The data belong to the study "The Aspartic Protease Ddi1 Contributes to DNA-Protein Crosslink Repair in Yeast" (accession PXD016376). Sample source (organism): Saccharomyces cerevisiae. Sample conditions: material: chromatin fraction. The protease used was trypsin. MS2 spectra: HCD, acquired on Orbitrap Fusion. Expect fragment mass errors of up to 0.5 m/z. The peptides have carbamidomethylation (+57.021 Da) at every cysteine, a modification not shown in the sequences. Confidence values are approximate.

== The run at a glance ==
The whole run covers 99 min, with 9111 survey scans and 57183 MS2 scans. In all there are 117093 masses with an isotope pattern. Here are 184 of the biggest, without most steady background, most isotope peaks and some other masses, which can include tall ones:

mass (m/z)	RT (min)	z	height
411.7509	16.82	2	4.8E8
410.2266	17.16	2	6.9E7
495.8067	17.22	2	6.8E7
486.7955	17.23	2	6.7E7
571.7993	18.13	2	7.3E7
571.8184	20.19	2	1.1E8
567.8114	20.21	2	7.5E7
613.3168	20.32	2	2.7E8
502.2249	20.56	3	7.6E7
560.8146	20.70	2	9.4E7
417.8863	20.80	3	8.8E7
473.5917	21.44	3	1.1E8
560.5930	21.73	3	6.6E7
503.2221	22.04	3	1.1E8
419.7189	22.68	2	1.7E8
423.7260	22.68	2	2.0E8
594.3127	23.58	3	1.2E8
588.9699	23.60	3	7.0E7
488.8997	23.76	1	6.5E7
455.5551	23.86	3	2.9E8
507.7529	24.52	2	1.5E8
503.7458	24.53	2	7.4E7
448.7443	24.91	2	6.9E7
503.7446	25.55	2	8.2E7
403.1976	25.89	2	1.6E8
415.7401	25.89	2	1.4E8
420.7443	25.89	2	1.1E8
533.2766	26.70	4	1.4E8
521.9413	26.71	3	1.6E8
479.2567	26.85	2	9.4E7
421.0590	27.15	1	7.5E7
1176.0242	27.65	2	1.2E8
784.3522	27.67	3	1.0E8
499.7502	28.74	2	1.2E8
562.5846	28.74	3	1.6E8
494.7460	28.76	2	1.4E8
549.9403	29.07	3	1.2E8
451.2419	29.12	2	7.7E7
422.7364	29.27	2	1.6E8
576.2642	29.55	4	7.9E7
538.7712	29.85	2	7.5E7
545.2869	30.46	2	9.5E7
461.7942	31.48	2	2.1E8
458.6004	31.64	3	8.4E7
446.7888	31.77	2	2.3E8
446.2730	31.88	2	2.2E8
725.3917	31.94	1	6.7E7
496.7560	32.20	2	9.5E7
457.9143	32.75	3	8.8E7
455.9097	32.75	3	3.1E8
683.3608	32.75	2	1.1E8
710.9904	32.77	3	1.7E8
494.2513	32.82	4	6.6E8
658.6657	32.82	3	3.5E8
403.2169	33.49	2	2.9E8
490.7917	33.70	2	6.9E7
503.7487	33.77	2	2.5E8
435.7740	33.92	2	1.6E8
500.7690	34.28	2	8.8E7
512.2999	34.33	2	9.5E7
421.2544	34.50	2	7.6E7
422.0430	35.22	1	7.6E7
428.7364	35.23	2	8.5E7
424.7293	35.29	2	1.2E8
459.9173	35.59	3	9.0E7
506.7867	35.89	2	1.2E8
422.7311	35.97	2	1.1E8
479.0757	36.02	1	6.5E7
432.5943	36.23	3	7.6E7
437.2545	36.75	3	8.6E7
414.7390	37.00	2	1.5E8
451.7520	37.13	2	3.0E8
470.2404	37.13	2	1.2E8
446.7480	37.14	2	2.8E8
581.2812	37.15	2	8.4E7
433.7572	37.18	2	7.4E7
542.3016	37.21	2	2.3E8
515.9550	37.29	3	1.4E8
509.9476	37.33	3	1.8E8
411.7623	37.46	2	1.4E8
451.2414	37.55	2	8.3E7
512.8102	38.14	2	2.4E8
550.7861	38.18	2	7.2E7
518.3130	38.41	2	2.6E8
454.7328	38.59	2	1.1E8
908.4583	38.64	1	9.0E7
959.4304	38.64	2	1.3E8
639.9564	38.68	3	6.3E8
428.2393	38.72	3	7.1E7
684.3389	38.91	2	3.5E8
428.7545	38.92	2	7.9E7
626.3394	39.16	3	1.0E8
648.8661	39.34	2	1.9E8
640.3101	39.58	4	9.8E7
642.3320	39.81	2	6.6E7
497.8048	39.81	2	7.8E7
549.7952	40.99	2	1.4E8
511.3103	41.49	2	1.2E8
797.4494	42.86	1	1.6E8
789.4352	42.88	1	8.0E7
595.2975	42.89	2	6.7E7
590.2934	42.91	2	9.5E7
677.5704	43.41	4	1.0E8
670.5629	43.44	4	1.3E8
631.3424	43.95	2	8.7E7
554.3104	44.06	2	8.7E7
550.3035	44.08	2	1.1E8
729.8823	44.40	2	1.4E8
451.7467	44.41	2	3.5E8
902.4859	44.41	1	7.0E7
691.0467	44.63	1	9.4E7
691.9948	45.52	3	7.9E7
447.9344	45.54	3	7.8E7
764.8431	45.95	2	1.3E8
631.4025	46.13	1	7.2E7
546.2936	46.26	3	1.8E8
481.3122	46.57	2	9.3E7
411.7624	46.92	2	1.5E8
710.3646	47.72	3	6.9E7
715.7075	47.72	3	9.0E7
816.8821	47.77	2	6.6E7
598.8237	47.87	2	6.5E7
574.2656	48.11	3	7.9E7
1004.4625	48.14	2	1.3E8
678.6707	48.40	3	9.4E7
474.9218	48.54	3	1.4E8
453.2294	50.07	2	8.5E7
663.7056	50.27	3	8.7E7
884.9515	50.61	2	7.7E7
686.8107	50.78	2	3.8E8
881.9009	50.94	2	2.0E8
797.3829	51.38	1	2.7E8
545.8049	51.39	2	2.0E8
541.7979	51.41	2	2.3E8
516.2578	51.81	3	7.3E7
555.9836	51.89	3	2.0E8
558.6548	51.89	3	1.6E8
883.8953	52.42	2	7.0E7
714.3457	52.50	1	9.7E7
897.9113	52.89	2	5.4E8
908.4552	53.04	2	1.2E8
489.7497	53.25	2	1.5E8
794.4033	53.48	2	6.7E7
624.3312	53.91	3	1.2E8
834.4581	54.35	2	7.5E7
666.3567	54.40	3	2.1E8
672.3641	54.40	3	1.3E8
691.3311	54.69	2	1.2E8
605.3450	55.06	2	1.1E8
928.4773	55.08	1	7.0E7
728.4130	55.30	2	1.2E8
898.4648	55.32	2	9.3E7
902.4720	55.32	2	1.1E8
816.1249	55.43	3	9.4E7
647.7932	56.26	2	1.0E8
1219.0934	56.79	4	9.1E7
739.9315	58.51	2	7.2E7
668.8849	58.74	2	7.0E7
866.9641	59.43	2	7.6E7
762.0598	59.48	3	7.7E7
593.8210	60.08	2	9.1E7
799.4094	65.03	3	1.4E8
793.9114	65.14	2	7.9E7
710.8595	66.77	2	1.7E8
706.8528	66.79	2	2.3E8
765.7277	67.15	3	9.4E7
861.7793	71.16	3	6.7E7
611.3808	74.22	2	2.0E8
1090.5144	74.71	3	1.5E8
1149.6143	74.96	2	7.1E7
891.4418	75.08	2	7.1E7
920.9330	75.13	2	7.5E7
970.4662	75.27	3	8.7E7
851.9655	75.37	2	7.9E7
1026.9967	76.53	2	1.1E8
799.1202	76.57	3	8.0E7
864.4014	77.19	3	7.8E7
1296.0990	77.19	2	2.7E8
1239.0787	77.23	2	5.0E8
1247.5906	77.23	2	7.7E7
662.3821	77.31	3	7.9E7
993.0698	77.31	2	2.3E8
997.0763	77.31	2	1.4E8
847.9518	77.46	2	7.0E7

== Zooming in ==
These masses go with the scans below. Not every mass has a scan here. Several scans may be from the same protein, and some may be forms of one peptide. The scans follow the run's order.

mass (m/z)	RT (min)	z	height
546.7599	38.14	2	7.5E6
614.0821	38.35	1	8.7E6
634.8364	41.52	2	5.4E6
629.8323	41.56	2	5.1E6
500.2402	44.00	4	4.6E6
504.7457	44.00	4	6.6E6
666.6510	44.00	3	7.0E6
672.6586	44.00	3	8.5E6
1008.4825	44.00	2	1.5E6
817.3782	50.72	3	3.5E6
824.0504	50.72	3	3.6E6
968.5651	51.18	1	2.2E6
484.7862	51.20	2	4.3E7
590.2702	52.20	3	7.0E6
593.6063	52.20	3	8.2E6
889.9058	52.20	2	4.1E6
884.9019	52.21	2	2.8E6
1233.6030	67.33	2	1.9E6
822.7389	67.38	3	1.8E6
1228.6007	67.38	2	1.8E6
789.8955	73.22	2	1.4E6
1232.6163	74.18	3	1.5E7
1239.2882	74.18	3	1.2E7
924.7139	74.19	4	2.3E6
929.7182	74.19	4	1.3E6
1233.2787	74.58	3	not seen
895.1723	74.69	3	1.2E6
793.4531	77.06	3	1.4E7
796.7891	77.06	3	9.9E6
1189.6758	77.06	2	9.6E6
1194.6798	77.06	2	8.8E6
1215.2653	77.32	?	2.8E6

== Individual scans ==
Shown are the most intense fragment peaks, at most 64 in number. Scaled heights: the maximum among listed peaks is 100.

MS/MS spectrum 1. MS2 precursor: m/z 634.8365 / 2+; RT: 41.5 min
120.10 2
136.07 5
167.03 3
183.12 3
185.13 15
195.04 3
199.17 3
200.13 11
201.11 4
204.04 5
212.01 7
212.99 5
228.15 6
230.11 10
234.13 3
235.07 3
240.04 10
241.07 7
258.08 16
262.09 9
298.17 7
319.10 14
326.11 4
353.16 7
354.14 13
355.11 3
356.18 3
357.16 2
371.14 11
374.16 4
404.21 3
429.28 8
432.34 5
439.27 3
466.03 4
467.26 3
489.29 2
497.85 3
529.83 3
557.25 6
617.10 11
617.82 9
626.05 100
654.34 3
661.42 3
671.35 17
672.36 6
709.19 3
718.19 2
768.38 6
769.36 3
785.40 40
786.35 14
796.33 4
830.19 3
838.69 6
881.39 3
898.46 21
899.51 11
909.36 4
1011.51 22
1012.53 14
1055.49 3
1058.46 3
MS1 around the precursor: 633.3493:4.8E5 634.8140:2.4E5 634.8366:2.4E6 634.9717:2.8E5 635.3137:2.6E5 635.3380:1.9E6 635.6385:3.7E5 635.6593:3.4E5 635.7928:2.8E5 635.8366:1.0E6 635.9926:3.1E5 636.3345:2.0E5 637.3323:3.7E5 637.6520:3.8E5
Candidates, best first: {"QELLNNQMLR[Label:13C(6)15N(4)]": "99%"}
From: DNA damage-inducible protein 1 (DDI1, P40087)
Marked peaks: 626.05 -> p-H2O++, 785.40 -> y6, 1011.51 -> y8, 898.46 -> y7, 671.35 -> y5, 258.08 -> b2, 185.13 -> y1, 786.35 -> y6 isotope, 1012.53 -> y8 isotope, 354.14 -> b3-NH3, 371.14 -> b3, 899.51 -> y7 isotope, 240.04 -> b2-H2O, 230.11 -> a2, 429.28 -> y3, 353.16 -> b3-H2O, 298.17 -> y2, 768.38 -> y6-NH3, 557.25 -> y4, 672.36 -> y5 isotope, 769.36 -> y6-NH3 isotope, 167.03 -> y1-H2O, 881.39 -> y7-NH3, 654.34 -> y5-NH3, 355.11 -> b3-NH3 isotope

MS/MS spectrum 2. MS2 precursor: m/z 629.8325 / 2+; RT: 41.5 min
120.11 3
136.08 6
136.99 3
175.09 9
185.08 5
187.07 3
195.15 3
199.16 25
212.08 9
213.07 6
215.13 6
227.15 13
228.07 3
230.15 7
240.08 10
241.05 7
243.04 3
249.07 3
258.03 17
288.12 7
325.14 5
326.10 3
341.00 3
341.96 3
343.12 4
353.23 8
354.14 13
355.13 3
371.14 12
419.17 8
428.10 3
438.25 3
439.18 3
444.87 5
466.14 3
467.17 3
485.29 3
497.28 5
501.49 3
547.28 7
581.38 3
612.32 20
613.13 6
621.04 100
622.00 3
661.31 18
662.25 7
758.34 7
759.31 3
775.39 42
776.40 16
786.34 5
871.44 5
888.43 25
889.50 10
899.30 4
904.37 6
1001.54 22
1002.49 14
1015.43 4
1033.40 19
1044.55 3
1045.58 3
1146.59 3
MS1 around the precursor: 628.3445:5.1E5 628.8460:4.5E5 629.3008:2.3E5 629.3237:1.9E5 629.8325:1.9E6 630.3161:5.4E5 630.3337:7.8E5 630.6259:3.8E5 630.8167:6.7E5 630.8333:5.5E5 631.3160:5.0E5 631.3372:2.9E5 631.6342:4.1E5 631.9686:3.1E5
Relative to scan 1, the neutral mass is about 10.01 Da lighter. Shared peaks include that scan's b2 and b3. Moved by the same mass: that scan's y1 to 175.09, y2 to 288.12, y3 to 419.17, y4 to 547.28, y5 to 661.31.
Candidates, best first: {"QELLNNQMLR": "99%"}
From: DNA damage-inducible protein 1 (DDI1, P40087)
Marked peaks: 621.04 -> p-H2O++, 775.39 -> y6, 888.43 -> y7, 1001.54 -> y8, 661.31 -> y5, 258.03 -> b2, 776.40 -> y6 isotope, 1002.49 -> y8 isotope, 354.14 -> b3-NH3, 371.14 -> b3, 889.50 -> y7 isotope, 240.08 -> b2-H2O, 175.09 -> y1, 419.17 -> y3, 353.23 -> b3-H2O, 758.34 -> y6-NH3, 230.15 -> a2, 288.12 -> y2, 662.25 -> y5 isotope, 547.28 -> y4, 444.87 -> y7++, 871.44 -> y7-NH3, 343.12 -> a3, 466.14 -> b4-H2O, 759.31 -> y6-NH3 isotope, 355.13 -> b3-NH3 isotope

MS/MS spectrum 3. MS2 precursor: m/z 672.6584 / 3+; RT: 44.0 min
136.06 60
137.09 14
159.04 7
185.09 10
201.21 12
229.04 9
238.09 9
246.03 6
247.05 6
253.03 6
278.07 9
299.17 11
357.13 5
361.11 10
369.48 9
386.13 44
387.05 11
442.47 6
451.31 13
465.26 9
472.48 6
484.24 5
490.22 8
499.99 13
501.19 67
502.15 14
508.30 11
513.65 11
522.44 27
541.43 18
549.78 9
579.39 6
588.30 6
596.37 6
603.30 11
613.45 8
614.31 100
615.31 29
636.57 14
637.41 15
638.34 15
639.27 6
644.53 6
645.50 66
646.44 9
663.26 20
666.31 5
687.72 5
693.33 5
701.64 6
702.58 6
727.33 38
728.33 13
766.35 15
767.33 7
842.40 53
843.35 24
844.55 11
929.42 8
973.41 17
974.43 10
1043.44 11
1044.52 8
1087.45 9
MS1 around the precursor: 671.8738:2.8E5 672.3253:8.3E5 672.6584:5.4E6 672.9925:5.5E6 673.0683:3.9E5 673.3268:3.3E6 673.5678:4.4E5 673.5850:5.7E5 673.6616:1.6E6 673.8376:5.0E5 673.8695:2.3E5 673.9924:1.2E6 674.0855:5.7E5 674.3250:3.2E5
Candidates, best first: {"TK[Label:13C(6)15N(2)]HDLYYNMDILDSNR[Label:13C(6)15N(4)]": "99%"}
From: DNA damage-inducible protein 1 (DDI1, P40087)
Marked peaks: 614.31 -> y5, 501.19 -> y4, 645.50 -> b10++, 136.06 -> imm. Y, 842.40 -> y7, 386.13 -> y3, 727.33 -> y6, 615.31 -> y5 isotope, 522.44 -> b8++, 843.35 -> y7 isotope, 973.41 -> y8, 766.35 -> b6, 502.15 -> y4 isotope, 728.33 -> y6 isotope, 1043.44 -> b8, 387.05 -> y3 isotope, 299.17 -> y2, 603.30 -> b5, 974.43 -> y8 isotope, 185.09 -> y1, 465.26 -> b7++, 238.09 -> b2, 1087.45 -> y9, 929.42 -> b7, 490.22 -> b4, 1044.52 -> b8 isotope, 767.33 -> b6 isotope, 701.64 -> b11++, 596.37 -> y5-H2O, 484.24 -> y4-NH3, 357.13 -> b3-H2O

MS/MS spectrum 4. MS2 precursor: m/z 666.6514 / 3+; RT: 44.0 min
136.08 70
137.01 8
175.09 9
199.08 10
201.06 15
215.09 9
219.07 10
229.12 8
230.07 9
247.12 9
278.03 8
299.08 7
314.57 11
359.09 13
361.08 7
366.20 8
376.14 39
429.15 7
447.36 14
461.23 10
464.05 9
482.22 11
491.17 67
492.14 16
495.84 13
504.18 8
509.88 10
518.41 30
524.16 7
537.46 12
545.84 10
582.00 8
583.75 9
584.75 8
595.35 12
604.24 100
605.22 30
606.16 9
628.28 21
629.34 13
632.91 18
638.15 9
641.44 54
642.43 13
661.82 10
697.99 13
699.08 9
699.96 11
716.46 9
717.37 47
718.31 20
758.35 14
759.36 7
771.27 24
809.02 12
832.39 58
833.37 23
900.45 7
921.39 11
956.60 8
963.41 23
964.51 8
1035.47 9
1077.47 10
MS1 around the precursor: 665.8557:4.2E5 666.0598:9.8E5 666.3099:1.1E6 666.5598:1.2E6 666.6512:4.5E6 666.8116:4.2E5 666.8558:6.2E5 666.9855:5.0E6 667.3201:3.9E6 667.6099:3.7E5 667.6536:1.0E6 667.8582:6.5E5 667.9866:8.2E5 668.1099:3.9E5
Candidates, best first: {"TKHDLYYNMDILDSNR": "99%"}
From: DNA damage-inducible protein 1 (DDI1, P40087)
Marked peaks: 604.24 -> y5, 136.08 -> imm. Y, 491.17 -> y4, 832.39 -> y7, 641.44 -> b10++, 717.37 -> y6, 376.14 -> y3, 605.22 -> y5 isotope, 518.41 -> b8++, 833.37 -> y7 isotope, 963.41 -> y8, 718.31 -> y6 isotope, 492.14 -> y4 isotope, 758.35 -> b6, 697.99 -> b11++, 359.09 -> y3-NH3 or y6++, 595.35 -> b5, 482.22 -> b4 or y8++, 921.39 -> b7, 461.23 -> b7++, 1077.47 -> y9, 230.07 -> b2, 1035.47 -> b8, 583.75 -> b9++, 175.09 -> y1, 964.51 -> y8 isotope

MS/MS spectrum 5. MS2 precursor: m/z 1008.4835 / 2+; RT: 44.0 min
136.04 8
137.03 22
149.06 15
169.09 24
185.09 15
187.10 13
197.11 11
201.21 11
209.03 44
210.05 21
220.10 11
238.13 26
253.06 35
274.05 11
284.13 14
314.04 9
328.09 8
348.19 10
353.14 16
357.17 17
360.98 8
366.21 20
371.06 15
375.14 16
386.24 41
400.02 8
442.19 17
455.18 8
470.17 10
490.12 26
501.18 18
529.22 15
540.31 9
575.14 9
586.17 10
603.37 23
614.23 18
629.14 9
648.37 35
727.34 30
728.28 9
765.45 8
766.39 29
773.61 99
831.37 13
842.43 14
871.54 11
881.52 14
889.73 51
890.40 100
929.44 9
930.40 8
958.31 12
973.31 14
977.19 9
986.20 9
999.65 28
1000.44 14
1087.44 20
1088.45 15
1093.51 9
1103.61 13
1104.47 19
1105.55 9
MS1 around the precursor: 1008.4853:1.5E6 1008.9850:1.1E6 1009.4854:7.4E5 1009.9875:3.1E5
The same neutral mass as scan 3, at another charge and at about the same time. Recurring here: scan 3's y1, y3, y4, y5, y6, y7, y8 and y9.
Candidates, best first: {"TK[Label:13C(6)15N(2)]HDLYYNMDILDSNR[Label:13C(6)15N(4)]": "99%"}
From: DNA damage-inducible protein 1 (DDI1, P40087)
Marked peaks: 890.40 -> y14++, 386.24 -> y3, 727.34 -> y6, 766.39 -> b6, 999.65 -> p-H2O++, 238.13 -> b2, 490.12 -> b4, 603.37 -> b5, 1087.44 -> y9, 501.18 -> y4, 614.23 -> y5, 357.17 -> b3-H2O, 375.14 -> b3, 1088.45 -> y9 isotope, 185.09 -> y1, 842.43 -> y7, 973.31 -> y8, 220.10 -> b2-H2O, 586.17 -> b5-NH3, 728.28 -> y6 isotope, 929.44 -> b7, 136.04 -> imm. Y

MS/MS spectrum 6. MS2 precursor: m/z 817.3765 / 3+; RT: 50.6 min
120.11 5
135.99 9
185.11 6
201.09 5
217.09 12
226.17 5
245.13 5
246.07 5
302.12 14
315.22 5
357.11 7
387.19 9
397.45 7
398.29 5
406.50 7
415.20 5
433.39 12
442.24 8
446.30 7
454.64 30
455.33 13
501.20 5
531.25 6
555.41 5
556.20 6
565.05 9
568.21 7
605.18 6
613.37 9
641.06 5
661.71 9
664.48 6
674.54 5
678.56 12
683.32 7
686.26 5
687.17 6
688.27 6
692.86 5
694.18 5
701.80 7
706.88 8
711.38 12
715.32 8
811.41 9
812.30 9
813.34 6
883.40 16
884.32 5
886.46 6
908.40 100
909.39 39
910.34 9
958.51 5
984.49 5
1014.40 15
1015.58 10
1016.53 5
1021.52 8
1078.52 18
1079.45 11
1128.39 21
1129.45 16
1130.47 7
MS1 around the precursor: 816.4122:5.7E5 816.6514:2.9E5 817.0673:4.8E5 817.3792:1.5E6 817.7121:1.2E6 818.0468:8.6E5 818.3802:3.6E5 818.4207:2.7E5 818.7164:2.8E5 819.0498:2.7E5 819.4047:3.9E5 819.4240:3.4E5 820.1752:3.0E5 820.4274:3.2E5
Candidates, best first: {"RYGGYNTAMNPFGIPQDEYTR": "99%"}
From: DNA damage-inducible protein 1 (DDI1, P40087)
Marked peaks: 908.40 -> y7, 909.39 -> y7 isotope, 454.64 -> y7++, 1128.39 -> b10, 1078.52 -> y9, 1129.45 -> b10 isotope, 883.40 -> b8, 1014.40 -> b9, 302.12 -> b2-H2O, 711.38 -> b6, 1079.45 -> y9 isotope, 1015.58 -> b9 isotope, 135.99 -> imm. Y, 661.71 -> y11++, 613.37 -> b11++ or y10++, 565.05 -> b10++, 442.24 -> b8++, 715.32 -> b13++, 1021.52 -> y8, 568.21 -> y4, 683.32 -> y5, 120.11 -> imm. F

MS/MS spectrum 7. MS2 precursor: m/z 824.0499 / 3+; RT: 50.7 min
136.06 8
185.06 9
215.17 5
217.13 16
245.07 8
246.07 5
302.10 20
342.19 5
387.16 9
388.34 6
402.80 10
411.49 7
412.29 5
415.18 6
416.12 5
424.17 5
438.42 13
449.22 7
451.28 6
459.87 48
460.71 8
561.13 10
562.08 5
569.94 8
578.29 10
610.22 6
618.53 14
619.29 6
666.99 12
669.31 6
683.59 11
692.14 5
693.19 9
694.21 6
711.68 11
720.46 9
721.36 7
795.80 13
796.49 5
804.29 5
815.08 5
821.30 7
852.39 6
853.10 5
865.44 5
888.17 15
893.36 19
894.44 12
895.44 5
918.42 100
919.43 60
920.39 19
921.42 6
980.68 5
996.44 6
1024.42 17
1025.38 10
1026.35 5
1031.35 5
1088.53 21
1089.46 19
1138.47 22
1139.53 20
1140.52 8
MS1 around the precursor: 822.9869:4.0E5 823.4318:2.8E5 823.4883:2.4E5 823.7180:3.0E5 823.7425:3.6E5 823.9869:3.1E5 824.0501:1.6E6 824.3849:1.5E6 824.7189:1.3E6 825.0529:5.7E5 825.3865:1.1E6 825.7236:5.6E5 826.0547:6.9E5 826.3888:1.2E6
Candidates, best first: {"R[Label:13C(6)15N(4)]YGGYNTAMNPFGIPQDEYTR[Label:13C(6)15N(4)]": "99%"}
From: DNA damage-inducible protein 1 (DDI1, P40087)
Marked peaks: 918.42 -> y7, 919.43 -> y7 isotope, 459.87 -> y7++, 1138.47 -> b10, 1088.53 -> y9, 302.10 -> a2, 1139.53 -> b10 isotope, 893.36 -> b8, 1024.42 -> b9, 618.53 -> y10++ or b11++, 666.99 -> y11++, 894.44 -> b8 isotope, 578.29 -> y4, 1025.38 -> b9 isotope, 387.16 -> b3, 720.46 -> b13++, 185.06 -> y1, 693.19 -> y5, 136.06 -> imm. Y, 569.94 -> b10++, 821.30 -> y6, 449.22 -> y3, 996.44 -> a9, 865.44 -> a8, 1031.35 -> y8

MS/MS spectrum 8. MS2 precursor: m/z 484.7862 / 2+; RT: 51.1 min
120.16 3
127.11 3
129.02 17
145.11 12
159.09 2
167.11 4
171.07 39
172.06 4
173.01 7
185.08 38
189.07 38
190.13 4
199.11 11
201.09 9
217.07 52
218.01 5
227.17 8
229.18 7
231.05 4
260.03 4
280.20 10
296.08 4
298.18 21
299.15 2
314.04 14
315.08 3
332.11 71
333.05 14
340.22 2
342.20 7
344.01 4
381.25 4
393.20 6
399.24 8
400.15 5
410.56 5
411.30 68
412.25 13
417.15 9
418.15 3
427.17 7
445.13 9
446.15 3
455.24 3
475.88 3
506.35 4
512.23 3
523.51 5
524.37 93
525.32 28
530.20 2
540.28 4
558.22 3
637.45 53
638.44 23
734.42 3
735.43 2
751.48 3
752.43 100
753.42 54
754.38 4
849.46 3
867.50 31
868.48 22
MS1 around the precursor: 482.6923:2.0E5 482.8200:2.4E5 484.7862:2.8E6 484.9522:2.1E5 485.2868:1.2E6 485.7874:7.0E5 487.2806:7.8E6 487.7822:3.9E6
Candidates, best first: {"TDDLLLIR[Label:13C(6)15N(4)]": "99%"}
From: DNA damage-inducible protein 1 (DDI1, P40087)
Marked peaks: 752.43 -> y6, 524.37 -> y4, 332.11 -> b3, 411.30 -> y3, 753.42 -> y6 isotope, 637.45 -> y5, 217.07 -> b2, 185.08 -> y1, 189.07 -> a2, 867.50 -> y7, 525.32 -> y4 isotope, 638.44 -> y5 isotope, 868.48 -> y7 isotope, 298.18 -> y2, 314.04 -> b3-H2O, 412.25 -> y3 isotope, 199.11 -> b2-H2O, 280.20 -> y2-H2O, 417.15 -> a4, 445.13 -> b4, 427.17 -> b4-H2O, 540.28 -> b5-H2O, 506.35 -> y4-H2O, 167.11 -> y1-H2O, 849.46 -> y7-H2O, 475.88 -> p-H2O++, 558.22 -> b5, 446.15 -> b4 isotope, 734.42 -> y6-H2O

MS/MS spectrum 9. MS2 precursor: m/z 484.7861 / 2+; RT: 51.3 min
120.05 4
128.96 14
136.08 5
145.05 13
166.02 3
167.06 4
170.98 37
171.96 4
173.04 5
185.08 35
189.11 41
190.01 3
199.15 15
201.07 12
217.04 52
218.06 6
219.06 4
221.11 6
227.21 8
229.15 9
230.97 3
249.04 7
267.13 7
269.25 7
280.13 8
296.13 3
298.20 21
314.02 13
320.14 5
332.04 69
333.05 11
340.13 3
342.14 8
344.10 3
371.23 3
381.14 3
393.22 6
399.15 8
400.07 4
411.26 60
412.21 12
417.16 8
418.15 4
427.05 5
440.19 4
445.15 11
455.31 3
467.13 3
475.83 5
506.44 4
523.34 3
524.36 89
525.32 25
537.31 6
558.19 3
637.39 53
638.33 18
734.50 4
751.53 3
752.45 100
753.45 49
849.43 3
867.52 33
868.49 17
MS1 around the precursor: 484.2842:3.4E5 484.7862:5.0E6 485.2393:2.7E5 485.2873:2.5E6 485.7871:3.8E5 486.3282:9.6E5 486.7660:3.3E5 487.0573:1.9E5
The same precursor as scan 8 and at about the same time. Recurring here: that scan's b5, y1, y2, y3, y4, y5, y6 and y7.
Candidates, best first: {"TDDLLLIR[Label:13C(6)15N(4)]": "99%"}
From: DNA damage-inducible protein 1 (DDI1, P40087)
Marked peaks: 752.45 -> y6, 524.36 -> y4, 332.04 -> b3, 411.26 -> y3, 637.39 -> y5, 217.04 -> b2, 753.45 -> y6 isotope, 189.11 -> a2, 185.08 -> y1, 867.52 -> y7, 525.32 -> y4 isotope, 298.20 -> y2, 638.33 -> y5 isotope, 868.49 -> y7 isotope, 199.15 -> b2-H2O, 314.02 -> b3-H2O, 412.21 -> y3 isotope, 445.15 -> b4, 417.16 -> a4, 280.13 -> y2-H2O, 393.22 -> y3-H2O, 427.05 -> b4-H2O, 475.83 -> p-H2O++, 734.50 -> y6-H2O, 167.06 -> y1-H2O, 849.43 -> y7-H2O, 558.19 -> b5

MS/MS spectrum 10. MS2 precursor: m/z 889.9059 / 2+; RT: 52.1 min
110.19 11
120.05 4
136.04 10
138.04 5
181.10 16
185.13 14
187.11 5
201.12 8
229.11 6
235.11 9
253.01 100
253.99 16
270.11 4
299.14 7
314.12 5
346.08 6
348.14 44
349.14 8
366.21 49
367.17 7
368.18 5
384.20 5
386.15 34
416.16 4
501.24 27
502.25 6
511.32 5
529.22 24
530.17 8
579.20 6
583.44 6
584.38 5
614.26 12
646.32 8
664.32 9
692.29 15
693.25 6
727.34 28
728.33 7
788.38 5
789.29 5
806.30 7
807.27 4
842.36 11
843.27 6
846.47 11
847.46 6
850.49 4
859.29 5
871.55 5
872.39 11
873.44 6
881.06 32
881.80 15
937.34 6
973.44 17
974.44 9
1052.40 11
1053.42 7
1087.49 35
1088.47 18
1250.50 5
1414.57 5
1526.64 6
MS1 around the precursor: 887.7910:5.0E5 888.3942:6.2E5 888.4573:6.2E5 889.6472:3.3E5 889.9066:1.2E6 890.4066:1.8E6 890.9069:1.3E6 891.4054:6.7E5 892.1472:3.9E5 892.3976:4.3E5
Relative to scan 5, this peptide measures about 237.16 Da lighter. The peaks in common include scan 5's y1, y3, y4, y5, y6, y7, y8 and y9. Moved by the same mass: scan 5's b4 to 253.01 (b2 here), b5 to 366.21 (b3 here), b6 to 529.22 (b4 here), b7 to 692.29 (b5 here).
Candidates, best first: {"HDLYYNMDILDSNR[Label:13C(6)15N(4)]": "99%"}
From: DNA damage-inducible protein 1 (DDI1, P40087)
Marked peaks: 253.01 -> b2, 366.21 -> b3, 348.14 -> b3-H2O, 1087.49 -> y9, 386.15 -> y3, 881.06 -> p-H2O++, 727.34 -> y6, 501.24 -> y4, 529.22 -> b4, 1088.47 -> y9 isotope, 973.44 -> y8, 692.29 -> b5, 881.80 -> p-NH3++, 185.13 -> y1, 614.26 -> y5, 842.36 -> y7, 1052.40 -> b8, 136.04 -> imm. Y, 235.11 -> b2-H2O, 974.44 -> y8 isotope, 664.32 -> a5, 530.17 -> b4 isotope, 728.33 -> y6 isotope, 367.17 -> b3 isotope, 1053.42 -> b8 isotope, 299.14 -> y2, 806.30 -> b6, 843.27 -> y7 isotope, 693.25 -> b5 isotope, 937.34 -> b7, 1526.64 -> y12, 502.25 -> y4 isotope, 789.29 -> b6-NH3, 788.38 -> b6-H2O, 511.32 -> b4-H2O, 807.27 -> b6 isotope

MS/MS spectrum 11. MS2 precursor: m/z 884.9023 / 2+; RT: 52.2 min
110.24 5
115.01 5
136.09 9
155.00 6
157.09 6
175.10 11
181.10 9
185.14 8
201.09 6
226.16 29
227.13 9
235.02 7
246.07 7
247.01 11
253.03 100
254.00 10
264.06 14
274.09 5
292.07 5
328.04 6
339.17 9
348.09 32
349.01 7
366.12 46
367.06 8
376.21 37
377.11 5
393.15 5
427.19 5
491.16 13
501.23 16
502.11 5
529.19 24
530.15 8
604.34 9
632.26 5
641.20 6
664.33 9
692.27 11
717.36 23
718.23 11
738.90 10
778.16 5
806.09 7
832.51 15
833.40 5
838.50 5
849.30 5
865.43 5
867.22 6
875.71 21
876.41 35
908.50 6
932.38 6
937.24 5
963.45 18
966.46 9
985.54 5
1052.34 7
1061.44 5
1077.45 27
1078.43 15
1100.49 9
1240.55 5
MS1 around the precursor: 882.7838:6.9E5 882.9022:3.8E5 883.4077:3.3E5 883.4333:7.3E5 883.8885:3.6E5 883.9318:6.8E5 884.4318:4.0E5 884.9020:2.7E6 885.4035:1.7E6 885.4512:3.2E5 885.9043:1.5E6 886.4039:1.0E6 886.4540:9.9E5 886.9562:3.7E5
Compared with scan 10, the neutral mass is about 10.01 Da lighter. The peaks in common include scan 10's b2, b3, b4, b5, b7 and b8. Moved by the same mass: that scan's y1 to 175.10, y3 to 376.21, y4 to 491.16, y5 to 604.34, y6 to 717.36.
Candidates, best first: {"HDLYYNMDILDSNR": "99%"}
From: DNA damage-inducible protein 1 (DDI1, P40087)
Marked peaks: 253.03 -> b2, 366.12 -> b3, 376.21 -> y3, 348.09 -> b3-H2O, 1077.45 -> y9, 529.19 -> b4, 717.36 -> y6, 875.71 -> p-H2O++, 963.45 -> y8, 501.23 -> a4, 1078.43 -> y9 isotope, 832.51 -> y7, 491.16 -> y4, 175.10 -> y1, 718.23 -> y6 isotope, 692.27 -> b5, 604.34 -> y5, 136.09 -> imm. Y, 664.33 -> a5, 530.15 -> b4 isotope, 367.06 -> b3 isotope, 235.02 -> b2-H2O, 1052.34 -> b8, 157.09 -> y1-H2O, 377.11 -> y3 isotope, 833.40 -> y7 isotope, 1240.55 -> y10, 937.24 -> b7

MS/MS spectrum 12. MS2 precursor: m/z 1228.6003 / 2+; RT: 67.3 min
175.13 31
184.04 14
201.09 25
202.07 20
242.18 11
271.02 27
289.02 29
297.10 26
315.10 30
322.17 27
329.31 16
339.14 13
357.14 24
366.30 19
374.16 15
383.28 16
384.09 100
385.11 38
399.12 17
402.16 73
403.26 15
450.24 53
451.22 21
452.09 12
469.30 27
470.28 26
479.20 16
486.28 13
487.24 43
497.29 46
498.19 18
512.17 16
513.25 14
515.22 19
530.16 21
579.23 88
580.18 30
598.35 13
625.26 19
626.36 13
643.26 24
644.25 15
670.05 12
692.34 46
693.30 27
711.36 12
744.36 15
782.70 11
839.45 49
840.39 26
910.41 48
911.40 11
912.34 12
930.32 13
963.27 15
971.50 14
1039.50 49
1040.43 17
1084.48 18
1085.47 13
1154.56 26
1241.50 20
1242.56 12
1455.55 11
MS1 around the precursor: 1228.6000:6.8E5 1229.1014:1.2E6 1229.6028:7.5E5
Candidates, best first: {"ISNSIQTDAATLSDEAFIEQFR": "99%"}
From: DNA damage-inducible protein 1 (DDI1, P40087)
Marked peaks: 384.09 -> b4-H2O, 579.23 -> y4, 402.16 -> b4, 450.24 -> y3, 839.45 -> y6, 1039.50 -> y8, 910.41 -> y7, 497.29 -> b5-H2O, 692.34 -> y5, 487.24 -> a5, 175.13 -> y1, 580.18 -> y4 isotope, 315.10 -> b3, 322.17 -> y2, 1154.56 -> y9, 297.10 -> b3-H2O, 840.39 -> y6 isotope, 201.09 -> b2, 643.26 -> b6, 451.22 -> y3 isotope, 1241.50 -> y10, 625.26 -> b6-H2O, 515.22 -> b5, 1084.48 -> b11-H2O, 1040.43 -> y8 isotope, 744.36 -> b7, 403.26 -> b4 isotope, 374.16 -> a4, 971.50 -> y17++, 930.32 -> b9, 912.34 -> b9-H2O, 1242.56 -> y10 isotope, 1455.55 -> y12, 911.40 -> y7 isotope

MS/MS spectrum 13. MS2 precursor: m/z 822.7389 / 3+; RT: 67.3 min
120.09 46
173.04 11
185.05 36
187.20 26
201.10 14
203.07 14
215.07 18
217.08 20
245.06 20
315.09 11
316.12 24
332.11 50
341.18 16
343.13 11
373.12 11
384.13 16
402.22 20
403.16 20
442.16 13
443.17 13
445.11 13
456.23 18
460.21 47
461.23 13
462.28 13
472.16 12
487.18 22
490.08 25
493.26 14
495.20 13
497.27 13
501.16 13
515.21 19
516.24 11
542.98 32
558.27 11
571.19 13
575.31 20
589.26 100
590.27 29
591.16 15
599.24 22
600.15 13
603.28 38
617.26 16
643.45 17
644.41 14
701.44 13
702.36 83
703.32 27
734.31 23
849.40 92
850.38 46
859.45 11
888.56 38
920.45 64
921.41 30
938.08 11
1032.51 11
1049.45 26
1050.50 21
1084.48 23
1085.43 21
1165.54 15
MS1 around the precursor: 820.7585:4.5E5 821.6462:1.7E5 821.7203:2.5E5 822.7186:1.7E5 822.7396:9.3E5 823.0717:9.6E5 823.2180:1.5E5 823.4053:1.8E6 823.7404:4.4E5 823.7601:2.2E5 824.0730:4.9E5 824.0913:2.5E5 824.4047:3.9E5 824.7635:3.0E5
Against scan 12, this peptide measures about 10.01 Da heavier. Recurring here: scan 12's b2, b3, b4 and b5. Moved by the same mass: scan 12's y1 to 185.05, y2 to 332.11, y3 to 460.21, y4 to 589.26, y5 to 702.36.
Candidates, best first: {"ISNSIQTDAATLSDEAFIEQFR[Label:13C(6)15N(4)]": "99%"}
From: DNA damage-inducible protein 1 (DDI1, P40087)
Marked peaks: 589.26 -> y4, 849.40 -> y6, 702.36 -> y5, 920.45 -> y7, 332.11 -> y2, 460.21 -> y3, 120.09 -> imm. F, 850.38 -> y6 isotope, 185.05 -> y1, 542.98 -> b11-H2O++, 921.41 -> y7 isotope, 590.27 -> y4 isotope, 703.32 -> y5 isotope, 1049.45 -> y8, 1084.48 -> b11-H2O, 599.24 -> b12-H2O++, 1050.50 -> y8 isotope, 402.22 -> b4, 515.21 -> b5, 384.13 -> b4-H2O, 201.10 -> b2, 497.27 -> b5-H2O, 442.16 -> y3-H2O, 461.23 -> y3 isotope, 173.04 -> a2, 859.45 -> b8, 315.09 -> b3

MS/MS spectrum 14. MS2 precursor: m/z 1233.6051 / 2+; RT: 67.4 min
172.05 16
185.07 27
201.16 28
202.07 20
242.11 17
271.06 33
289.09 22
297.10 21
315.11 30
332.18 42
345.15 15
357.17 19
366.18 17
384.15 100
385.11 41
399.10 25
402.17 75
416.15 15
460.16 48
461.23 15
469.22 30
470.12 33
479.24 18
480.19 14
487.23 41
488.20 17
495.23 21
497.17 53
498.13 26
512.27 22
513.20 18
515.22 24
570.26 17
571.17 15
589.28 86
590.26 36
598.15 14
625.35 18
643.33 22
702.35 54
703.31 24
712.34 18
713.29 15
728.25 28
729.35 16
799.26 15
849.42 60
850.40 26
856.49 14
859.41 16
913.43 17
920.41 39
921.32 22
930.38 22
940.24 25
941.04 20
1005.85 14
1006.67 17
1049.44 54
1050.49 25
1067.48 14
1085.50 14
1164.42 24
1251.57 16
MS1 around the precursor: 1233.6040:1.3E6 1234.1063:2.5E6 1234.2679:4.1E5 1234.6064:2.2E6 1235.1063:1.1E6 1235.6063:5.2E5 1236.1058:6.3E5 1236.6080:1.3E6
Same neutral mass as scan 13, at another charge and at about the same time. Recurring here: scan 13's y1, y2, y3, y4, y5, y6, y7 and y8.
Candidates, best first: {"ISNSIQTDAATLSDEAFIEQFR[Label:13C(6)15N(4)]": "99%"}
From: DNA damage-inducible protein 1 (DDI1, P40087)
Marked peaks: 384.15 -> b4-H2O, 589.28 -> y4, 402.17 -> b4, 849.42 -> y6, 702.35 -> y5, 1049.44 -> y8, 497.17 -> b5-H2O, 460.16 -> y3, 332.18 -> y2, 487.23 -> a5, 920.41 -> y7, 590.26 -> y4 isotope, 315.11 -> b3, 201.16 -> b2, 185.07 -> y1, 850.40 -> y6 isotope, 1050.49 -> y8 isotope, 515.22 -> b5, 1164.42 -> y9, 703.31 -> y5 isotope, 921.32 -> y7 isotope, 930.38 -> b9, 643.33 -> b6, 297.10 -> b3-H2O, 625.35 -> b6-H2O, 913.43 -> b9-NH3, 859.41 -> b8, 1251.57 -> y10, 461.23 -> y3 isotope, 1085.50 -> b11-NH3

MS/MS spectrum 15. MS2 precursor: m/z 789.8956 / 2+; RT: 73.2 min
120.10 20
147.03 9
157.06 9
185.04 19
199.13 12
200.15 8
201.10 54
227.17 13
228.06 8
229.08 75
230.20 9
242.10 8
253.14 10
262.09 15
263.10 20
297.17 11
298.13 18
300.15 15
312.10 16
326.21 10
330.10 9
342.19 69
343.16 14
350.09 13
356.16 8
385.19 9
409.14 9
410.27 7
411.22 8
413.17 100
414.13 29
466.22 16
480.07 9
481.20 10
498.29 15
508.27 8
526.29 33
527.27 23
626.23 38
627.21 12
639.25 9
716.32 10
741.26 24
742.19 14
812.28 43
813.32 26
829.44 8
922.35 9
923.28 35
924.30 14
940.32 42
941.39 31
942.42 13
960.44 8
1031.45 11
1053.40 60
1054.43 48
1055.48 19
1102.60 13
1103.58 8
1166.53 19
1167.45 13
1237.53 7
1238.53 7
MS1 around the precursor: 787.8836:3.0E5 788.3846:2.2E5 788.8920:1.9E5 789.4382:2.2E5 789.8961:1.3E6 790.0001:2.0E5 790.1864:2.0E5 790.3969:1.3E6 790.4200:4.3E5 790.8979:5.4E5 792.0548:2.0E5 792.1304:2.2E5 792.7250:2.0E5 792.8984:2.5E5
Candidates, best first: {"DLIALLQADCGFDK": "99%"}
From: DNA damage-inducible protein 1 (DDI1, P40087)
Marked peaks: 413.17 -> b4, 229.08 -> b2, 342.19 -> b3, 1053.40 -> y9, 201.10 -> a2, 1054.43 -> y9 isotope, 812.28 -> y7, 940.32 -> y8, 626.23 -> y5, 923.28 -> y8-NH3, 526.29 -> b5, 941.39 -> y8 isotope, 414.13 -> b4 isotope, 813.32 -> y7 isotope, 741.26 -> y6, 120.10 -> imm. F, 1166.53 -> y10, 466.22 -> y4, 262.09 -> y2, 498.29 -> a5, 924.30 -> y8-NH3 isotope, 742.19 -> y6 isotope, 1167.45 -> y10 isotope, 627.21 -> y5 isotope, 639.25 -> b6, 409.14 -> y3, 385.19 -> a4, 147.03 -> y1, 922.35 -> y8-H2O, 508.27 -> b5-H2O, 1237.53 -> y11, 1238.53 -> y11 isotope

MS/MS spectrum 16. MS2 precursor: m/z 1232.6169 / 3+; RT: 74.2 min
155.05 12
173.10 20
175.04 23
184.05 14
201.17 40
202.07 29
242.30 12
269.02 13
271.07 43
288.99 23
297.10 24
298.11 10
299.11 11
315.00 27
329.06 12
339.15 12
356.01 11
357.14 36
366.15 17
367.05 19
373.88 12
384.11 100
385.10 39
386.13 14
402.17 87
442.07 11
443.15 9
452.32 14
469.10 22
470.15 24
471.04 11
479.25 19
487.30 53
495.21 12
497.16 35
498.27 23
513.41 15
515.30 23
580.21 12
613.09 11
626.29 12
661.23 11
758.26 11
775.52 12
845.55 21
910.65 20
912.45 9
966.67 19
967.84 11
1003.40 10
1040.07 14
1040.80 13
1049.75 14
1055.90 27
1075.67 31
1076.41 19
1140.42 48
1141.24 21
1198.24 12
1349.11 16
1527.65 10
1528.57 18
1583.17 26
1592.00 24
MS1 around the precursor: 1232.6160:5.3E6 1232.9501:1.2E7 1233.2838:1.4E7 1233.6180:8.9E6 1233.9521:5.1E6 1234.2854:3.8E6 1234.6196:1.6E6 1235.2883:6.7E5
Compared with scan 12, the neutral mass is about 1239.64 Da heavier. The peaks in common include scan 12's b2, b3, b4, b5 and y1.
Candidates, best first: {"ISNSIQTDAATLSDEAFIEQFRQELLNNQMLR": "90%"}
From: DNA damage-inducible protein 1 (DDI1, P40087)
Marked peaks: 384.11 -> b4-H2O, 402.17 -> b4, 487.30 -> a5, 1140.42 -> y18++, 271.07 -> y2-NH3, 201.17 -> b2, 497.16 -> b5-H2O, 1075.67 -> y17++, 315.00 -> b3, 297.10 -> b3-H2O, 175.04 -> y1, 515.30 -> b5, 845.55 -> y13++, 173.10 -> a2, 966.67 -> y15++, 1040.07 -> y16++, 775.52 -> y6, 626.29 -> b6-NH3, 758.26 -> y6-NH3, 661.23 -> y5, 1527.65 -> y26++, 912.45 -> b9-H2O

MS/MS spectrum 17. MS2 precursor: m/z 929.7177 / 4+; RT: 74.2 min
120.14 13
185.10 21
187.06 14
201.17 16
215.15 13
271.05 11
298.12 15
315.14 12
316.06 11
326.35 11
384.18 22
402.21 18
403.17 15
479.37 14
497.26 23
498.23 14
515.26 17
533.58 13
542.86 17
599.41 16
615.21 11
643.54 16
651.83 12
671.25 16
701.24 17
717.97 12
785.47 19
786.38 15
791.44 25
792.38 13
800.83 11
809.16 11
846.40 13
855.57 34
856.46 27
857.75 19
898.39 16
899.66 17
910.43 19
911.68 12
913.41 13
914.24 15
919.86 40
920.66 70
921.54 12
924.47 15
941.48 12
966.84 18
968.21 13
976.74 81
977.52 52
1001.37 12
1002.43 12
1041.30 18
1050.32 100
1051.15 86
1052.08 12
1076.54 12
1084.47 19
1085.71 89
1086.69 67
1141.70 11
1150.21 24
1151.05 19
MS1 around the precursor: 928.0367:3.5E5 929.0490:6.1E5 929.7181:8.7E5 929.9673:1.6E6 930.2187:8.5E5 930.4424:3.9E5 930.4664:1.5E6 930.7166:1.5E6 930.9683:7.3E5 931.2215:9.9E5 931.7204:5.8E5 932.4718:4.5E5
Relative to scan 16, the neutral mass is about 20.01 Da heavier. The peaks in common include scan 16's b2, b3, b4 and b5. Shifted by that mass, divided by the ion's charge: that scan's y13++ to 855.57, y15++ to 976.74, y16++ to 1050.32, y17++ to 1085.71, y18++ to 1150.21.
Candidates, best first: {"ISNSIQTDAATLSDEAFIEQFR[Label:13C(6)15N(4)]QELLNNQMLR[Label:13C(6)15N(4)]": "99%"}
From: DNA damage-inducible protein 1 (DDI1, P40087)
Marked peaks: 1050.32 -> y16++, 1085.71 -> y17++, 976.74 -> y15++, 919.86 -> y14++, 855.57 -> y13++, 791.44 -> y12++, 1150.21 -> y18++, 497.26 -> b5-H2O, 384.18 -> b4-H2O, 185.10 -> y1, 1084.47 -> b11-H2O, 785.47 -> y6, 402.21 -> b4, 515.26 -> b5, 201.17 -> b2, 643.54 -> b6, 671.25 -> y5, 898.39 -> y7, 298.12 -> y2, 120.14 -> imm. F, 215.15 -> y3++, 913.41 -> b9-NH3, 315.14 -> b3, 1001.37 -> b10

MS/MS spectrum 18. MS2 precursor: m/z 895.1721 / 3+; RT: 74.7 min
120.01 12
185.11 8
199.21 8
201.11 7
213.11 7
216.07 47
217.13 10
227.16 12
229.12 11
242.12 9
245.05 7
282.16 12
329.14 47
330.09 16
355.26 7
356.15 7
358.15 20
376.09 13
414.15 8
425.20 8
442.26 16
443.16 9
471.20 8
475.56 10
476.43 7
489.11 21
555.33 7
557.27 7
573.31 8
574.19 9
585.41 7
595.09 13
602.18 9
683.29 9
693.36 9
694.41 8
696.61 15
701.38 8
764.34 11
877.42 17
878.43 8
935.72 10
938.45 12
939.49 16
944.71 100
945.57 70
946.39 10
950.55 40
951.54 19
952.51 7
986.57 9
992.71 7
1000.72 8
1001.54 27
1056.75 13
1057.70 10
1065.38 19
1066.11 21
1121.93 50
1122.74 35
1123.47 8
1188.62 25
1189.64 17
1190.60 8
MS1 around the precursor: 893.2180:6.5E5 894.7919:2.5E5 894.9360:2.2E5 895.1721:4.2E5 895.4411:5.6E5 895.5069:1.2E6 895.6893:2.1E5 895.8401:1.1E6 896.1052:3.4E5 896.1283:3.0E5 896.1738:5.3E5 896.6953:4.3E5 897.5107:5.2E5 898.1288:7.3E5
Candidates, best first: {"SQLILQIPGLNDLVNDPLLFR[Label:13C(6)15N(4)]ER[Label:13C(6)15N(4)]": "99%"}
From: DNA damage-inducible protein 1 (DDI1, P40087)
Marked peaks: 944.71 -> y16++, 1121.93 -> y19++, 216.07 -> b2, 329.14 -> b3, 950.55 -> y7 or b9, 1001.54 -> y17++, 1065.38 -> y18++ or y8, 442.26 -> b4, 696.61 -> y11++, 120.01 -> imm. F, 683.29 -> b6, 185.11 -> y1, 425.20 -> b4-NH3, 555.33 -> b5

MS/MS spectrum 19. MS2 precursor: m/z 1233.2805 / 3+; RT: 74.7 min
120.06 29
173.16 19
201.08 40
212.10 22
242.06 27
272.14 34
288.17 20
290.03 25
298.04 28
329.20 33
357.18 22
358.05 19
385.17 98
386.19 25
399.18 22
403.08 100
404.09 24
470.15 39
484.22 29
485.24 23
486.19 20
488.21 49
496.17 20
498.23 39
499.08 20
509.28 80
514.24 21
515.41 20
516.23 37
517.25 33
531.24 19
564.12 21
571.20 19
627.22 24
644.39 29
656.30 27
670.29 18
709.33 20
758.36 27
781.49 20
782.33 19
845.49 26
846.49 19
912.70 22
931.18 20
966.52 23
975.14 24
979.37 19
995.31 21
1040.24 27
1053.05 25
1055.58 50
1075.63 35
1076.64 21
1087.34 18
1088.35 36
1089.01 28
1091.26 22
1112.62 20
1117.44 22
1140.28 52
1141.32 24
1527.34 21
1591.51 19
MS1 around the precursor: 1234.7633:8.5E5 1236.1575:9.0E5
Candidates, best first: {"ISN[Deamidated]SIQTDAATLSDEAFIEQFRQELLNNQMLR selected as M+1": "90%"}
From: DNA damage-inducible protein 1 (DDI1, P40087)
Marked peaks: 403.08 -> b4, 385.17 -> b4-H2O, 1140.28 -> y18++, 488.21 -> a5, 201.08 -> b2, 498.23 -> b5-H2O, 516.23 -> b5, 1075.63 -> y17++, 644.39 -> b6, 120.06 -> imm. F, 298.04 -> b3-H2O, 758.36 -> y6-NH3, 1040.24 -> y16++, 845.49 -> y13++, 386.19 -> b4-H2O isotope, 627.22 -> b6-NH3, 404.09 -> b4 isotope, 966.52 -> y15++, 1527.34 -> y26++, 931.18 -> b18-H2O++ or b9, 781.49 -> y12++, 288.17 -> y2, 1112.62 -> y9-H2O, 1591.51 -> y27++, 173.16 -> a2

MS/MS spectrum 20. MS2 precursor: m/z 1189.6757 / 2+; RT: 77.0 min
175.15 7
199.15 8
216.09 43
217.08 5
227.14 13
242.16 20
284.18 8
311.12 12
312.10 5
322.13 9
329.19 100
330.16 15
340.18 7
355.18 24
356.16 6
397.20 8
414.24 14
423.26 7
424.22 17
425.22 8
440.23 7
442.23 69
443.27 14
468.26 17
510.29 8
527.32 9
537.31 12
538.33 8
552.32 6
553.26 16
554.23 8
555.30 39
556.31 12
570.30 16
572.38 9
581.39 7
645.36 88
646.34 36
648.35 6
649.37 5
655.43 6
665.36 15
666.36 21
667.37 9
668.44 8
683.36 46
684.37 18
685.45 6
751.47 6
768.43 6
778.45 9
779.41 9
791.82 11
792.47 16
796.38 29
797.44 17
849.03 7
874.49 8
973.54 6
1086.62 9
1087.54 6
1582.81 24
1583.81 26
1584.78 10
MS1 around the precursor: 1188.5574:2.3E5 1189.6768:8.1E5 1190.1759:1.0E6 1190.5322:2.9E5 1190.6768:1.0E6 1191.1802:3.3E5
Relative to scan 18, this peptide measures about 305.16 Da lighter. Shared peaks include scan 18's b2, b3, b4, b5 and b6. Moved by the same mass, divided by the ion's charge: scan 18's y16++ to 791.82 (y14++ here).
Candidates, best first: {"SQLILQIPGLNDLVNDPLLFR": "99%"}
From: DNA damage-inducible protein 1 (DDI1, P40087)
Marked peaks: 329.19 -> b3, 645.36 -> y5, 442.23 -> b4, 683.36 -> b6, 216.09 -> b2, 555.30 -> b5, 646.34 -> y5 isotope, 796.38 -> b7, 1583.81 -> y14 isotope, 1582.81 -> y14, 666.36 -> b6-NH3, 684.37 -> b6 isotope, 797.44 -> b7 isotope, 424.22 -> b4-H2O, 665.36 -> b6-H2O, 414.24 -> a4, 443.27 -> b4 isotope, 556.31 -> b5 isotope, 537.31 -> b5-H2O, 311.12 -> b3-H2O, 791.82 -> y14++, 779.41 -> b7-NH3, 527.32 -> a5, 667.37 -> b6-NH3 isotope, 778.45 -> b7-H2O, 322.13 -> y2, 1086.62 -> y9, 199.15 -> b2-NH3, 874.49 -> y7, 175.15 -> y1, 768.43 -> a7, 973.54 -> y8, 655.43 -> a6, 1087.54 -> y9 isotope

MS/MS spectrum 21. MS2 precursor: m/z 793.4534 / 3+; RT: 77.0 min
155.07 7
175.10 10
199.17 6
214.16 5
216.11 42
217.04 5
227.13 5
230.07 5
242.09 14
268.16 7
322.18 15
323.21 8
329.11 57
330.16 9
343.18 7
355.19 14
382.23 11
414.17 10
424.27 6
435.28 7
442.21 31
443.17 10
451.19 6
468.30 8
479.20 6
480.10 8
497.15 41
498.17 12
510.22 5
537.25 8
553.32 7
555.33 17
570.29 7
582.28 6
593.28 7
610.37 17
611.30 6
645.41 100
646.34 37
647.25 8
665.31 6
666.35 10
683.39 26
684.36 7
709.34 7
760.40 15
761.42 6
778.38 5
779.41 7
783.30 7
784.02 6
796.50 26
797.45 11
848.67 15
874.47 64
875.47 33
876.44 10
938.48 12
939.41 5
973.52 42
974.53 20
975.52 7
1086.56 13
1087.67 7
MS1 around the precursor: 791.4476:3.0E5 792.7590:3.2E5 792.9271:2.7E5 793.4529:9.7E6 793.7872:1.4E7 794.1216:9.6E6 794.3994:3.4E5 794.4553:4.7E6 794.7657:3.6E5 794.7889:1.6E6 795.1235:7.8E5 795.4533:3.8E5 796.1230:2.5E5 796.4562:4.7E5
Same neutral mass as scan 20, in a different charge state and at about the same time. The peaks in common include scan 20's b6, b7, y1, y2, y5, y7, y8 and y9.
Candidates, best first: {"SQLILQIPGLNDLVNDPLLFR": "99%"}
From: DNA damage-inducible protein 1 (DDI1, P40087)
Marked peaks: 645.41 -> y5, 874.47 -> y7, 329.11 -> b3, 973.52 -> y8, 216.11 -> b2, 646.34 -> y5 isotope, 875.47 -> y7 isotope, 442.21 -> b4, 796.50 -> b7, 683.39 -> b6, 974.53 -> y8 isotope, 555.33 -> b5, 848.67 -> y15++, 322.18 -> y2, 760.40 -> y6, 1086.56 -> y9, 797.45 -> b7 isotope, 175.10 -> y1, 666.35 -> b6-NH3, 443.17 -> b4 isotope, 537.25 -> b5-H2O, 684.36 -> b6 isotope, 435.28 -> y3, 1087.67 -> y9 isotope, 779.41 -> b7-NH3, 761.42 -> y6 isotope, 424.27 -> b4-H2O, 665.31 -> b6-H2O, 778.38 -> b7-H2O

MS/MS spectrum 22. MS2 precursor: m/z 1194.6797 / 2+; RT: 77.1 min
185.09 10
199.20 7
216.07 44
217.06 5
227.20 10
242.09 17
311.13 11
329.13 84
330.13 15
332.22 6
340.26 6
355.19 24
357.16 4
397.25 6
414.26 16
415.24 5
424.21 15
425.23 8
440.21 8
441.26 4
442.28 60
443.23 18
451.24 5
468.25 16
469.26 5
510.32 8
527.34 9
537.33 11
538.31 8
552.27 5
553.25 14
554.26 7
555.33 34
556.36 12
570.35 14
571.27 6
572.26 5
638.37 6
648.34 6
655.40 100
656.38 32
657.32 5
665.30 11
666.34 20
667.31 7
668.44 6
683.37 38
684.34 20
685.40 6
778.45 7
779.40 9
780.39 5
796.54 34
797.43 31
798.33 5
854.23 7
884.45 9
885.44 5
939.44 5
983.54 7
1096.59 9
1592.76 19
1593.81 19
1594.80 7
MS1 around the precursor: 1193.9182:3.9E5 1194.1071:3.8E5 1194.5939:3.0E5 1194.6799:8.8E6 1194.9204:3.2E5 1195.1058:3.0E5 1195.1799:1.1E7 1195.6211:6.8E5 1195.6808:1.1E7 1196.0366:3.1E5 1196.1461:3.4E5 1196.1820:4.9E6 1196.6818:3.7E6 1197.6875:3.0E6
Against scan 21, this peptide measures about 10.01 Da heavier. Recurring here: that scan's b2, b3, b4, b5, b6 and b7. Moved by the same mass: that scan's y1 to 185.09, y2 to 332.22, y5 to 655.40, y7 to 884.45, y8 to 983.54.
Candidates, best first: {"SQLILQIPGLNDLVNDPLLFR[Label:13C(6)15N(4)]": "99%"}
From: DNA damage-inducible protein 1 (DDI1, P40087)
Marked peaks: 655.40 -> y5, 329.13 -> b3, 442.28 -> b4, 216.07 -> b2, 683.37 -> b6, 796.54 -> b7, 555.33 -> b5, 656.38 -> y5 isotope, 684.34 -> b6 isotope, 666.34 -> b6-NH3, 1592.76 -> y14, 1593.81 -> y14 isotope, 443.23 -> b4 isotope, 414.26 -> a4, 424.21 -> b4-H2O, 556.36 -> b5 isotope, 537.33 -> b5-H2O, 665.30 -> b6-H2O, 311.13 -> b3-H2O, 185.09 -> y1, 884.45 -> y7, 1096.59 -> y9, 527.34 -> a5, 779.40 -> b7-NH3, 778.45 -> b7-H2O, 983.54 -> y8, 667.31 -> b6-NH3 isotope, 332.22 -> y2, 638.37 -> y5-NH3, 885.44 -> y7 isotope, 780.39 -> b7-NH3 isotope

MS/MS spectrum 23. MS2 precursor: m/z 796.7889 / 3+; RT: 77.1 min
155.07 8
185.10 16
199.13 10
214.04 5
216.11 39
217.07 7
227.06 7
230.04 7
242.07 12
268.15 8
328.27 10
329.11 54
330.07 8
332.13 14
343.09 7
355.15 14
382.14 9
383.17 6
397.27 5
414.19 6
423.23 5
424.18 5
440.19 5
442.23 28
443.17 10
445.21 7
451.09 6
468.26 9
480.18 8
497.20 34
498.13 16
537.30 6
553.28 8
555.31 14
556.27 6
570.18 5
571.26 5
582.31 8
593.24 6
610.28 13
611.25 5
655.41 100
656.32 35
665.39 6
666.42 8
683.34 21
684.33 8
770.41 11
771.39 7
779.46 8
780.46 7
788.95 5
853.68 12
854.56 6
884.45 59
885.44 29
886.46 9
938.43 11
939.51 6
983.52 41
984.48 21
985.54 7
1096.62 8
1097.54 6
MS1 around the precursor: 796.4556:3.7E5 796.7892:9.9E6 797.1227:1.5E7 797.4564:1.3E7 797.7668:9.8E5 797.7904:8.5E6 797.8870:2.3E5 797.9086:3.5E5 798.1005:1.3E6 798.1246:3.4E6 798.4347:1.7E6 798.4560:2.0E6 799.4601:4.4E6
The same neutral mass as scan 22, at another charge and at about the same time. Recurring here: that scan's b5, b6, y1, y2, y5, y7, y8 and y9.
Candidates, best first: {"SQLILQIPGLNDLVNDPLLFR[Label:13C(6)15N(4)]": "99%"}
From: DNA damage-inducible protein 1 (DDI1, P40087)
Marked peaks: 655.41 -> y5, 884.45 -> y7, 329.11 -> b3, 983.52 -> y8, 216.11 -> b2, 656.32 -> y5 isotope, 885.44 -> y7 isotope, 442.23 -> b4, 683.34 -> b6, 984.48 -> y8 isotope, 185.10 -> y1, 332.13 -> y2, 555.31 -> b5, 853.68 -> y15++, 770.41 -> y6, 443.17 -> b4 isotope, 199.13 -> b2-NH3, 328.27 -> y5++, 684.33 -> b6 isotope, 666.42 -> b6-NH3, 1096.62 -> y9, 779.46 -> b7-NH3, 771.39 -> y6 isotope, 445.21 -> y3, 556.27 -> b5 isotope, 1097.54 -> y9 isotope, 537.30 -> b5-H2O, 665.39 -> b6-H2O, 424.18 -> b4-H2O

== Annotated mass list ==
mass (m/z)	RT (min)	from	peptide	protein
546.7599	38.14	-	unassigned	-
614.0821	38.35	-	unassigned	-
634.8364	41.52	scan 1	QELLNNQMLR[Label:13C(6)15N(4)]	DDI1
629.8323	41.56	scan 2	QELLNNQMLR	DDI1
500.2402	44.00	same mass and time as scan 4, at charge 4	TKHDLYYNMDILDSNR	DDI1
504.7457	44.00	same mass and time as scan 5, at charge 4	TK[Label:13C(6)15N(2)]HDLYYNMDILDSNR[Label:13C(6)15N(4)]	DDI1
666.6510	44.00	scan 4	TKHDLYYNMDILDSNR	DDI1
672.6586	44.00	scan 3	TK[Label:13C(6)15N(2)]HDLYYNMDILDSNR[Label:13C(6)15N(4)]	DDI1
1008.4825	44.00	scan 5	TK[Label:13C(6)15N(2)]HDLYYNMDILDSNR[Label:13C(6)15N(4)]	DDI1
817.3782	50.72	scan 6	RYGGYNTAMNPFGIPQDEYTR	DDI1
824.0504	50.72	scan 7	R[Label:13C(6)15N(4)]YGGYNTAMNPFGIPQDEYTR[Label:13C(6)15N(4)]	DDI1
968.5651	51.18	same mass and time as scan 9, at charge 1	TDDLLLIR[Label:13C(6)15N(4)]	DDI1
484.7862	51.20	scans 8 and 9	TDDLLLIR[Label:13C(6)15N(4)]	DDI1
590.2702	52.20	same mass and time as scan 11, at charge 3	HDLYYNMDILDSNR	DDI1
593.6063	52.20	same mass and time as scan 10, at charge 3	HDLYYNMDILDSNR[Label:13C(6)15N(4)]	DDI1
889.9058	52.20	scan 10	HDLYYNMDILDSNR[Label:13C(6)15N(4)]	DDI1
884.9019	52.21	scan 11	HDLYYNMDILDSNR	DDI1
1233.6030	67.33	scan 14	ISNSIQTDAATLSDEAFIEQFR[Label:13C(6)15N(4)]	DDI1
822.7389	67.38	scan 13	ISNSIQTDAATLSDEAFIEQFR[Label:13C(6)15N(4)]	DDI1
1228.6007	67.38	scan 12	ISNSIQTDAATLSDEAFIEQFR	DDI1
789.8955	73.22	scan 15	DLIALLQADCGFDK	DDI1
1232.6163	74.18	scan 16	ISNSIQTDAATLSDEAFIEQFRQELLNNQMLR	DDI1
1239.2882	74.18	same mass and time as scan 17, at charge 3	ISNSIQTDAATLSDEAFIEQFR[Label:13C(6)15N(4)]QELLNNQMLR[Label:13C(6)15N(4)]	DDI1
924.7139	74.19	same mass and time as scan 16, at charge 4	ISNSIQTDAATLSDEAFIEQFRQELLNNQMLR	DDI1
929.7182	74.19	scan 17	ISNSIQTDAATLSDEAFIEQFR[Label:13C(6)15N(4)]QELLNNQMLR[Label:13C(6)15N(4)]	DDI1
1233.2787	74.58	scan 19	ISN[Deamidated]SIQTDAATLSDEAFIEQFRQELLNNQMLR selected as M+1	DDI1
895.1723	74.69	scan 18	SQLILQIPGLNDLVNDPLLFR[Label:13C(6)15N(4)]ER[Label:13C(6)15N(4)]	DDI1
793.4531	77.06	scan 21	SQLILQIPGLNDLVNDPLLFR	DDI1
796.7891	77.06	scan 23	SQLILQIPGLNDLVNDPLLFR[Label:13C(6)15N(4)]	DDI1
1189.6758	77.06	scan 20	SQLILQIPGLNDLVNDPLLFR	DDI1
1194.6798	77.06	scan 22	SQLILQIPGLNDLVNDPLLFR[Label:13C(6)15N(4)]	DDI1
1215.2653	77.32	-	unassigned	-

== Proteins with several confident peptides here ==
- Scans 1, 2, 3, 4, 5, 6, 7, 8, 9, 10, 11, 12, 13, 14, 15, 16, 17, 18, 19, 20, 21, 22 and 23: 10 peptides of DNA damage-inducible protein 1 (DDI1, P40087). These scans cover residues 27-56, 67-74, 77-131 and 140-160 of its 428 residues.